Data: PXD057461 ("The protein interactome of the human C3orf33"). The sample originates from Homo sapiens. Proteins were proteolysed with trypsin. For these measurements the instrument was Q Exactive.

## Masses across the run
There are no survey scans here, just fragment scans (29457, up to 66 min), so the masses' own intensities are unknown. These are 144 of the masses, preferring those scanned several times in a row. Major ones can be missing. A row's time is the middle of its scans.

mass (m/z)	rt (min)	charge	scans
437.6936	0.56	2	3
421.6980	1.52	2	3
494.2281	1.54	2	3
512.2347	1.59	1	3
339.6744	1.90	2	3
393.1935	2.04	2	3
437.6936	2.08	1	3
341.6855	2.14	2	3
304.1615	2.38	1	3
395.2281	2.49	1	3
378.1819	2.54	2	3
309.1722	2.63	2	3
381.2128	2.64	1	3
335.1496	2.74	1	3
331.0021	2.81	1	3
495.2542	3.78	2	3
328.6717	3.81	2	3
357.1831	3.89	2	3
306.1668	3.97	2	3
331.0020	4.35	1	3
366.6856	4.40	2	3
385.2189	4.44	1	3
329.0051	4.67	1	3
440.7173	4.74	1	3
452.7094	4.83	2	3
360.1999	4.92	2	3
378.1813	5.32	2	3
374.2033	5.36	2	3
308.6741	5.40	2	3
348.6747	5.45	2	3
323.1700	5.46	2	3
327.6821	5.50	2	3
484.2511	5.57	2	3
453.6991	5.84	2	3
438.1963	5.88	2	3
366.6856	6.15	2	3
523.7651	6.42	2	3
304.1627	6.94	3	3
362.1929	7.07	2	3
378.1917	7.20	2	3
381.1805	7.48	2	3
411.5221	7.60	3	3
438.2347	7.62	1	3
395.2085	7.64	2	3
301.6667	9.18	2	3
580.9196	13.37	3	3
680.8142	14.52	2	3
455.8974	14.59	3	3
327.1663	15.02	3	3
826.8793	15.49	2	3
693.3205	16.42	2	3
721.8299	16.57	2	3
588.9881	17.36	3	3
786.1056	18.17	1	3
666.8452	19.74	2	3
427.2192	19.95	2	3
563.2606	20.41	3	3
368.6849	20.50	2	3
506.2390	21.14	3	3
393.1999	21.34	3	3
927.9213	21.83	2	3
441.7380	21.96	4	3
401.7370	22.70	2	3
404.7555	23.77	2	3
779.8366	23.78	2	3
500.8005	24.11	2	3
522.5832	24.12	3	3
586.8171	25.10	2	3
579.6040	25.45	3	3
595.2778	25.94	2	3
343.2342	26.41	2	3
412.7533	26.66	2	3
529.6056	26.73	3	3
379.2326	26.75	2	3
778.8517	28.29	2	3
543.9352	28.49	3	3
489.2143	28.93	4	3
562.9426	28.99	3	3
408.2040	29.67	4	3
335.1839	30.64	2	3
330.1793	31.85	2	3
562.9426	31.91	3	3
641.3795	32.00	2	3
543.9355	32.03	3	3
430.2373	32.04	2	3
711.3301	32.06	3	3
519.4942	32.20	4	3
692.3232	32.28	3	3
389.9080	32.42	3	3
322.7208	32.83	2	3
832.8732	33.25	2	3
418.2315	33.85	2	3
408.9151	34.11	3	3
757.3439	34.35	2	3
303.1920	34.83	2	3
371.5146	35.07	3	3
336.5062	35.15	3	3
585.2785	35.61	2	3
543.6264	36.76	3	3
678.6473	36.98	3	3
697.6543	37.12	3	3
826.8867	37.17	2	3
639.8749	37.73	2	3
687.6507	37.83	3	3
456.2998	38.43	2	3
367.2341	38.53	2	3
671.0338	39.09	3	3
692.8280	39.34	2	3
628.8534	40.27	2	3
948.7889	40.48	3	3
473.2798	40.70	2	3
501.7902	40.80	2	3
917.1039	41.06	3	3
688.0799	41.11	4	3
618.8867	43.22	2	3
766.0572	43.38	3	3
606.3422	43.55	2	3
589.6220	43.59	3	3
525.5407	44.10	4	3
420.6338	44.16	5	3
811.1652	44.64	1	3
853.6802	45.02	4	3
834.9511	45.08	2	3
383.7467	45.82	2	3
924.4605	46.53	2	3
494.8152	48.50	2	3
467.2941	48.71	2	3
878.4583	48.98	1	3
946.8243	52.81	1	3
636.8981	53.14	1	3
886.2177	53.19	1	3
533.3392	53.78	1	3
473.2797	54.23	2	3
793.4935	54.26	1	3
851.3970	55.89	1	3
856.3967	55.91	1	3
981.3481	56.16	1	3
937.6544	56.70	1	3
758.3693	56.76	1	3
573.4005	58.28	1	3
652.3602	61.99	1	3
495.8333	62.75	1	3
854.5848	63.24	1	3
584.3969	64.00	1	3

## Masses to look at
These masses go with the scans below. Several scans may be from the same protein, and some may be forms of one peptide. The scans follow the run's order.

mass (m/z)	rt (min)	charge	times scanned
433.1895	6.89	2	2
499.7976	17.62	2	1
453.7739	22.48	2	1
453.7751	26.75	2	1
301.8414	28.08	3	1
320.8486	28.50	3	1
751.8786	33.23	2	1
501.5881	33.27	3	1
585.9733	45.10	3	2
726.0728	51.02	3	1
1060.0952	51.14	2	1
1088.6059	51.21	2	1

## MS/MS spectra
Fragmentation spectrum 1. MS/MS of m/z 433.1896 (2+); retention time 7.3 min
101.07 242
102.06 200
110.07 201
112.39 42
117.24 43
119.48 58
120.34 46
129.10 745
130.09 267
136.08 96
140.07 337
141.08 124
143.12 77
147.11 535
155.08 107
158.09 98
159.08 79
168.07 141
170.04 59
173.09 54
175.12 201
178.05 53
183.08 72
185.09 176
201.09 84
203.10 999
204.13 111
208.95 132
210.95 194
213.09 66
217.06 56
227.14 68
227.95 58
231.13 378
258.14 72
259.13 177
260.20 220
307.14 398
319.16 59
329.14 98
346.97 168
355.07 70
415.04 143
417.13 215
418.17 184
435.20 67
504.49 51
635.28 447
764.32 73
Fragment assignments: {"101.07": "Imm-Q", "102.06": "Imm-E", "147.11": "y1", "203.10": "a2", "213.09": "b2-H2O", "307.14": "y2", "329.14": "int AEQ", "418.17": "y3-NH3", "435.20": "y3", "635.28": "y5", "764.32": "y6"}
Proposed peptides:
1. TEAEQC[Carbamidomethyl]K (confident, 99%)

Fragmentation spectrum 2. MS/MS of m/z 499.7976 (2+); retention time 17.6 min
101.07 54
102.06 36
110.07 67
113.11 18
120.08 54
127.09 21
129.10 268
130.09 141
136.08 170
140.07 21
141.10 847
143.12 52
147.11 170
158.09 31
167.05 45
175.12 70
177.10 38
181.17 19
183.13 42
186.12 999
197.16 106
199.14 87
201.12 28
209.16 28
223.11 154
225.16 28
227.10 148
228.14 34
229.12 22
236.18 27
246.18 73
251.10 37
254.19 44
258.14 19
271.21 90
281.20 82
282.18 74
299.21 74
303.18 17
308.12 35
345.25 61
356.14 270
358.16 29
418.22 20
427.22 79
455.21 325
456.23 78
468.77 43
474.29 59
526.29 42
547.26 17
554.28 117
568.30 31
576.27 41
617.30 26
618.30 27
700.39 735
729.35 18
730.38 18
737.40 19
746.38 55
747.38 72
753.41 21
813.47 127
Fragment assignments: {"102.06": "Imm-E", "130.09": "y1-NH3", "147.11": "y1", "186.12": "b1", "201.12": "int EV-CO", "227.10": "int PE", "229.12": "int EV", "246.18": "y2", "271.21": "a2", "281.20": "b2-H2O", "282.18": "b2-NH3", "299.21": "b2", "345.25": "y3", "356.14": "int PEE", "358.16": "int EEV", "455.21": "int PEEV", "474.29": "y4", "554.28": "int PEEVV", "700.39": "y6", "753.41": "b6", "813.47": "y7"}
Proposed peptides:
1. [Carbamidomethyl]-KLPEEVVK (leaning, 75%)
2. K[Carbamidomethyl]LPEEVVK (doubtful, 15%)
The site of the modification is ambiguous.

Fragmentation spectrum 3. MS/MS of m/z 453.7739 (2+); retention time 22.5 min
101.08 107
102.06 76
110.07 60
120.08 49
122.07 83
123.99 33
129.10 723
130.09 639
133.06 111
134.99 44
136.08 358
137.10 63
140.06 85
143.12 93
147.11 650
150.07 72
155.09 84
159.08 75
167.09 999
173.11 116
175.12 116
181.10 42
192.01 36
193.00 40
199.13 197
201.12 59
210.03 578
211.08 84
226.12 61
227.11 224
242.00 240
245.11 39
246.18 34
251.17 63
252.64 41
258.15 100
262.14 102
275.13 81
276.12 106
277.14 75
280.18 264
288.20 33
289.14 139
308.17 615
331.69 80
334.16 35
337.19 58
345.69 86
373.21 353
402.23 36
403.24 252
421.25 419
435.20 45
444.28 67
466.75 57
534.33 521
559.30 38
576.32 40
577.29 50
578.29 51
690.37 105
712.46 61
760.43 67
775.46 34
Fragment assignments: {"102.06": "Imm-E", "110.07": "Imm-H", "129.10": "y1-H2O", "130.09": "y1-NH3", "147.11": "y1", "167.09": "a1", "258.15": "y2-H2O", "280.18": "a2", "308.17": "b2", "373.21": "y3", "403.24": "b3-H2O", "421.25": "b3", "534.33": "b4", "712.46": "y6", "760.43": "b6"}
Proposed peptides:
1. H[Carbamidomethyl]LILPEK (leaning, 70%)
2. [Carbamidomethyl]-HLILPEK (doubtful, 15%)
The site of the modification is ambiguous.

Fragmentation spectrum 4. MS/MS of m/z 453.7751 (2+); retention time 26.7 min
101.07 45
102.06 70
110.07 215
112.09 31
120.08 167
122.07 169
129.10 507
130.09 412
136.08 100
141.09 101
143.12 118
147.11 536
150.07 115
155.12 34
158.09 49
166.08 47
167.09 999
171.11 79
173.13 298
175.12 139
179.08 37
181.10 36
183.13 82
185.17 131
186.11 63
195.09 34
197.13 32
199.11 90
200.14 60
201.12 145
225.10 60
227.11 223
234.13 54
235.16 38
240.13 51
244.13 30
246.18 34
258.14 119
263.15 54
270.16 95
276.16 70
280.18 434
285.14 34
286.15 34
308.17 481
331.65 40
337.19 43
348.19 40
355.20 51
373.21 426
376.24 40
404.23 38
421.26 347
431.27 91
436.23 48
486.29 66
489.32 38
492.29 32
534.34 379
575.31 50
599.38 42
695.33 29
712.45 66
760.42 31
Fragment assignments: {"102.06": "Imm-E", "110.07": "Imm-H", "130.09": "y1-NH3", "147.11": "y1", "167.09": "a1", "195.09": "b1", "258.14": "y2-H2O", "276.16": "y2", "280.18": "a2", "308.17": "b2", "355.20": "y3-H2O", "373.21": "y3", "421.26": "b3", "486.29": "y4", "534.34": "b4", "599.38": "y5", "712.45": "y6"}
Proposed peptides:
1. [Carbamidomethyl]-HLILPEK (leaning, 70%)
2. H[Carbamidomethyl]LILPEK (doubtful, 20%)
The site of the modification is ambiguous.

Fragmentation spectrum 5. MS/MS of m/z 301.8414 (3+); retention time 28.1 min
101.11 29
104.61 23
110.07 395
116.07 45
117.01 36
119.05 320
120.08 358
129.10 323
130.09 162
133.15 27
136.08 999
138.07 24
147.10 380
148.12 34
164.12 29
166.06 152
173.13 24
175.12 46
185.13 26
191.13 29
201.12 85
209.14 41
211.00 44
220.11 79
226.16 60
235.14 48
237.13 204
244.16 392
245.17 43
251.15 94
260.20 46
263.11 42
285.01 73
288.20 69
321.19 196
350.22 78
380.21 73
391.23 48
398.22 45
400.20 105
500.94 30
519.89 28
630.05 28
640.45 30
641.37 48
Fragment assignments: {"101.11": "Imm-K", "110.07": "Imm-H", "120.08": "Imm-F", "129.10": "y1-H2O", "130.09": "y1-NH3", "136.08": "Imm-Y", "209.14": "int VH-CO", "226.16": "y2-H2O", "235.14": "a2", "237.13": "int VH", "244.16": "y2", "251.15": "int HL", "321.19": "y5++", "350.22": "int VHL", "391.23": "y3", "398.22": "int HLF", "400.20": "b3", "641.37": "y5"}
Proposed peptides:
1. YVHLFPK (fairly confident, 90%)

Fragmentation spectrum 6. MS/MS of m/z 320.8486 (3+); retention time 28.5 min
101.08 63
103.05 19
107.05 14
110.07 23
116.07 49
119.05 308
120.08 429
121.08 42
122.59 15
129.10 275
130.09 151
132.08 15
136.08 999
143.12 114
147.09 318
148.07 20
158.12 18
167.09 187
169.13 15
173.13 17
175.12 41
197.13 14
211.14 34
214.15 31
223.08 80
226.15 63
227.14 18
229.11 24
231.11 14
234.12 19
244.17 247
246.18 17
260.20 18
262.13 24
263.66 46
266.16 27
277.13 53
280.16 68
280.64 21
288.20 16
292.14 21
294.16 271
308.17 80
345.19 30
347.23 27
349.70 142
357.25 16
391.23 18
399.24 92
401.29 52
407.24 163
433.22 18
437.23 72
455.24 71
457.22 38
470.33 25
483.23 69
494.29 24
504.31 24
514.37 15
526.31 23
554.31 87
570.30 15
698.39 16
Compared with scan 5, the neutral mass is about 57.02 Da heavier. Shared peaks include scan 5's y2 and y3. Shifted by that mass, divided by the ion's charge: scan 5's b3 to 457.22, y5 to 698.39, y5++ to 349.70.
Fragment assignments: {"110.07": "Imm-H", "120.08": "Imm-F", "122.59": "y2++", "129.10": "y1-H2O", "130.09": "y1-NH3", "136.08": "Imm-Y", "226.15": "y2-H2O", "227.14": "y2-NH3", "229.11": "b3++", "244.17": "y2", "266.16": "int VH[Carbamidomethyl]-CO", "294.16": "int VH[Carbamidomethyl]", "308.17": "int H[Carbamidomethyl]L", "349.70": "y5++", "391.23": "y3", "399.24": "y6++", "407.24": "int VH[Carbamidomethyl]L", "455.24": "int H[Carbamidomethyl]LF", "457.22": "b3", "504.31": "y4", "554.31": "int VH[Carbamidomethyl]LF", "570.30": "b4", "698.39": "y5"}
Proposed peptides:
1. YVH[Carbamidomethyl]LFPK (fairly confident, 90%)

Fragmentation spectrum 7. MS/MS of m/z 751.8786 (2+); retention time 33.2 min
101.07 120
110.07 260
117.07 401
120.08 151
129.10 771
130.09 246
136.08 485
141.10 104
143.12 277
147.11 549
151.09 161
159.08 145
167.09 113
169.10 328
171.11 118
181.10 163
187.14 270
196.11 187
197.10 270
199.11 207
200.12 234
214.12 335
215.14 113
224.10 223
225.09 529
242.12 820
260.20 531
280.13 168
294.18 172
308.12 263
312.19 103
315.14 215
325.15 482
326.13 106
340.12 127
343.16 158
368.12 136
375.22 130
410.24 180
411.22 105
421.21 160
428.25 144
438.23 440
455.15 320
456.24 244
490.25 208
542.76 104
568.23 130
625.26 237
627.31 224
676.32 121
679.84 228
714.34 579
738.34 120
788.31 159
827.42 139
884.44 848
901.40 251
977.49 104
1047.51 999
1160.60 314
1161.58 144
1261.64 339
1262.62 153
Fragment assignments: {"110.07": "Imm-H", "117.07": "a1", "129.10": "y1-H2O", "130.09": "y1-NH3", "136.08": "Imm-Y", "143.12": "int GI-CO", "147.11": "y1", "171.11": "int GI", "181.10": "int PT-H2O", "187.14": "int TL-CO", "199.11": "int PT", "214.12": "a2", "215.14": "int TL", "224.10": "b2-H2O", "242.12": "b2", "260.20": "y2", "294.18": "int PTL-H2O", "312.19": "int PTL", "325.15": "b3-H2O", "340.12": "int SHD", "343.16": "b3", "368.12": "int HDD", "375.22": "y3", "421.21": "int YGIS", "428.25": "a4", "438.23": "b4-H2O", "455.15": "int SHDD", "456.24": "b4", "490.25": "y4", "627.31": "y5", "676.32": "b6", "679.84": "y12++", "714.34": "y6", "827.42": "y7", "884.44": "y8", "1047.51": "y9", "1160.60": "y10", "1261.64": "y11"}
Proposed peptides:
1. [Carbamidomethyl]-SPTLYGISHDDLK (fairly confident, 90%)

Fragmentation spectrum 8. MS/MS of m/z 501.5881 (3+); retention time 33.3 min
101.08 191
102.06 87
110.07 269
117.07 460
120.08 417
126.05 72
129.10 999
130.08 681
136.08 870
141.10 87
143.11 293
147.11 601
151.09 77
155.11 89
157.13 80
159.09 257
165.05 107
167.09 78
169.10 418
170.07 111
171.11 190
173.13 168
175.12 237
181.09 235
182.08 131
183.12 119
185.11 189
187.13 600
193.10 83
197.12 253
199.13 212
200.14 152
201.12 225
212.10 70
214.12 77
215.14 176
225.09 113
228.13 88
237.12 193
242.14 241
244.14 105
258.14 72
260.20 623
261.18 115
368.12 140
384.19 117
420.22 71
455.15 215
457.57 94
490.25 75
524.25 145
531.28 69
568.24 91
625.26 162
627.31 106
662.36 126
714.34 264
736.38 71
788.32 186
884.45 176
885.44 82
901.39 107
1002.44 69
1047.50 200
The same neutral mass as scan 7, in a different charge state and at about the same time. The peaks in common include scan 7's y2, y4, y5, y6, y8 and y9.
Fragment assignments: {"110.07": "Imm-H", "117.07": "a1", "129.10": "y1-H2O", "136.08": "Imm-Y", "214.12": "a2", "258.14": "int GIS", "260.20": "y2", "368.12": "int HDD", "455.15": "int SHDD", "490.25": "y4", "524.25": "y9++", "627.31": "y5", "714.34": "y6", "884.45": "y8", "1047.50": "y9"}
Proposed peptides:
1. [Carbamidomethyl]-SPTLYGISHDDLK (leaning, 70%)

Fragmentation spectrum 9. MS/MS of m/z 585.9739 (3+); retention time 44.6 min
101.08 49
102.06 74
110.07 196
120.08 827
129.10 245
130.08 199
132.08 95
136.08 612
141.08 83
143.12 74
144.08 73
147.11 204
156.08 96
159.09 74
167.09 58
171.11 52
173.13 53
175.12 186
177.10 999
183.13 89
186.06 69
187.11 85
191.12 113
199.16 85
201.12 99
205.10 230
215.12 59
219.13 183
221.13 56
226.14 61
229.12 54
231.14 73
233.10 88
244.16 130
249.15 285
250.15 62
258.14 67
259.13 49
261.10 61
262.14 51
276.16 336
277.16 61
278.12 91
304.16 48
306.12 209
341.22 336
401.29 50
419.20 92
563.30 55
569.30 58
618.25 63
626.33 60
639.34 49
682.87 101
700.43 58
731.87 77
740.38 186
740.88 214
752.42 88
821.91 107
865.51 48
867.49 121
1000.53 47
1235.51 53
Fragment assignments: {"102.06": "Imm-E", "110.07": "Imm-H", "136.08": "Imm-Y", "175.12": "y1", "401.29": "y3", "569.30": "y9++", "626.33": "y10++", "682.87": "y11++", "700.43": "y6", "731.87": "y12-NH3++", "740.38": "y12++", "740.88": "y12++ iso1", "821.91": "y13++", "1000.53": "y8"}
Proposed peptides:
1. LYDLNHNE[Carbamidomethyl]IGELIR (tentative, 45%)
2. LYDLNH[Carbamidomethyl]NEIGELIR (doubtful, 25%)
The site of the modification is ambiguous.

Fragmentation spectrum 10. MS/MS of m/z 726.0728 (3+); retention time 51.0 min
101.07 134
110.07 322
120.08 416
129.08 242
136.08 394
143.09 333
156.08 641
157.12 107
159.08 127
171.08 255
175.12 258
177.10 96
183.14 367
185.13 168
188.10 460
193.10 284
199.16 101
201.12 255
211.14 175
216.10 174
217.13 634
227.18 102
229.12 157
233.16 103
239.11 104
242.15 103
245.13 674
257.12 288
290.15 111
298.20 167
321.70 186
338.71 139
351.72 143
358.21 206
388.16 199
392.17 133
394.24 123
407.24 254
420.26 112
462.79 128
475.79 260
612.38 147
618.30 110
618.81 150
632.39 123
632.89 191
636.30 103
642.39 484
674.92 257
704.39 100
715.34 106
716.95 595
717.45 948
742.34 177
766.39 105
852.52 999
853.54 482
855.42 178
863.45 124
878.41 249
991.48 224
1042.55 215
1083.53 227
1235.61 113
Fragment assignments: {"101.07": "Imm-Q", "136.08": "Imm-Y", "175.12": "y1", "193.10": "a1", "290.15": "a2", "321.70": "y6++", "642.39": "y6", "742.34": "b6", "852.52": "y8", "855.42": "b7", "1083.53": "b9"}
Proposed peptides:
1. [Carbamidomethyl]-YPPPTELLDLQPLPVSALR (doubtful, 35%)

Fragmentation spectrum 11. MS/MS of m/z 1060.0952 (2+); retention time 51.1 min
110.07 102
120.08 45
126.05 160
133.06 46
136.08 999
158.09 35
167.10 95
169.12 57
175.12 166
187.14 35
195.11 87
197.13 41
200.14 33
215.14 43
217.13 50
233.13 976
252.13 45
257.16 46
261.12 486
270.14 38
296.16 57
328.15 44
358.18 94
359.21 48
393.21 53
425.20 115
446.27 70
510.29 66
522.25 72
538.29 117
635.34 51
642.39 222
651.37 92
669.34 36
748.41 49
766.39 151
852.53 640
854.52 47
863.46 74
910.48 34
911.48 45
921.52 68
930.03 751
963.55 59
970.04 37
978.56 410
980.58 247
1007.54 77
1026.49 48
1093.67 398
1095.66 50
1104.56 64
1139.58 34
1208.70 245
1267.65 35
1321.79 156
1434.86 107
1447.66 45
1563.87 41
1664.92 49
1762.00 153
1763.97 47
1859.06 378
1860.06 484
Fragment assignments: {"136.08": "Imm-Y", "158.09": "y1-NH3", "175.12": "y1", "195.11": "int PP", "197.13": "int PV", "233.13": "a2", "261.12": "b2", "296.16": "int PPT", "328.15": "int PTE", "358.18": "b3", "393.21": "int PPPT", "425.20": "int PPTE", "446.27": "y4", "522.25": "int PPPTE", "538.29": "int PPTEL", "635.34": "int PPPTEL", "642.39": "y6", "651.37": "int PPTELL", "669.34": "int PTELLD", "852.53": "y8", "911.48": "b8", "921.52": "y17-NH3++", "930.03": "y17++", "963.55": "y9-NH3", "970.04": "y18-NH3++", "978.56": "y18++", "980.58": "y9", "1093.67": "y10", "1208.70": "y11", "1267.65": "b11", "1321.79": "y12", "1434.86": "y13", "1762.00": "y16", "1859.06": "y17", "1860.06": "y17 iso1"}
Proposed peptides:
1. YPPPTELLDLQPLPVSALR (confident, 99%)

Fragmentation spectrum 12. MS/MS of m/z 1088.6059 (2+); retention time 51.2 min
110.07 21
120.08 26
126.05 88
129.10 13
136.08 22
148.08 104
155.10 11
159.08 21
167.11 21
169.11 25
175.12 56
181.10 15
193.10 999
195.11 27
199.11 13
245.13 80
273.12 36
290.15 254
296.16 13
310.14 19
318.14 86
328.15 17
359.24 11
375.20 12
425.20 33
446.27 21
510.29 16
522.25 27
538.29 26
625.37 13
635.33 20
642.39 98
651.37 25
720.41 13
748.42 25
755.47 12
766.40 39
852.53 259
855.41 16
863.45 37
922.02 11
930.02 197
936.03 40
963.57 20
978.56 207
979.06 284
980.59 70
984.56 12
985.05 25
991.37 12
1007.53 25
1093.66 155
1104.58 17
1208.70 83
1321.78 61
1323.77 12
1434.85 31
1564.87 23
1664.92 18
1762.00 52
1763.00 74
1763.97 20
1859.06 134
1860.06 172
Relative to scan 11, this peptide measures about 57.02 Da heavier. Shared peaks include scan 11's y10, y11, y12, y13, y16, y17, y17++ and y18++. Shifted by that mass: scan 11's b2 to 318.14.
Fragment assignments: {"136.08": "Imm-Y", "175.12": "y1", "181.10": "int PT-H2O", "193.10": "a1", "195.11": "int PP", "199.11": "int PT", "290.15": "a2", "296.16": "int PPT", "310.14": "int PTE-H2O", "318.14": "b2", "328.15": "int PTE", "359.24": "y3", "425.20": "int PPTE", "446.27": "y4", "522.25": "int PPPTE", "538.29": "int PPTEL", "625.37": "y6-NH3", "642.39": "y6", "651.37": "int PPTELL", "755.47": "y7", "852.53": "y8", "855.41": "b7", "930.02": "y17++", "963.57": "y9-NH3", "978.56": "y18++", "979.06": "y18++ iso1", "980.59": "y9", "1093.66": "y10", "1208.70": "y11", "1321.78": "y12", "1434.85": "y13", "1762.00": "y16", "1763.00": "y16 iso1", "1859.06": "y17", "1860.06": "y17 iso1"}
Proposed peptides:
1. [Carbamidomethyl]-YPPPTELLDLQPLPVSALR (fairly confident, 85%)

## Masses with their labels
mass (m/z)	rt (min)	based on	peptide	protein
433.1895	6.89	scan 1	TEAEQC[Carbamidomethyl]K	SNRNP200
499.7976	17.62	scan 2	[Carbamidomethyl]-KLPEEVVK (site uncertain)	SNRNP200
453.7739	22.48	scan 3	H[Carbamidomethyl]LILPEK (site uncertain)	SNRNP200
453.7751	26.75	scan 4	[Carbamidomethyl]-HLILPEK (site uncertain)	SNRNP200
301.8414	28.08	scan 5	YVHLFPK	SNRNP200
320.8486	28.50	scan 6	YVH[Carbamidomethyl]LFPK	SNRNP200
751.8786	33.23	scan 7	[Carbamidomethyl]-SPTLYGISHDDLK	SNRNP200
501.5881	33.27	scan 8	[Carbamidomethyl]-SPTLYGISHDDLK (uncertain)	SNRNP200, if the peptide is right
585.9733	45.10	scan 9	LYDLNHNE[Carbamidomethyl]IGELIR (only a guess)	SNRNP200, if the peptide is right
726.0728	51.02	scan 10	[Carbamidomethyl]-YPPPTELLDLQPLPVSALR (only a guess)	SNRNP200, if the peptide is right
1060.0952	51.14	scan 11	YPPPTELLDLQPLPVSALR	SNRNP200
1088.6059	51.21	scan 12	[Carbamidomethyl]-YPPPTELLDLQPLPVSALR	SNRNP200

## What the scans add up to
- Scans 1, 2, 3, 4, 5, 6, 7, 11 and 12: 6 peptides of U5 small nuclear ribonucleoprotein 200 kDa helicase (SNRNP200, O75643). These scans cover residues 764-770, 932-944, 1134-1141, 1177-1183 and 1288-1313 of its 2136 residues. Scans 8, 9 and 10 may belong here too.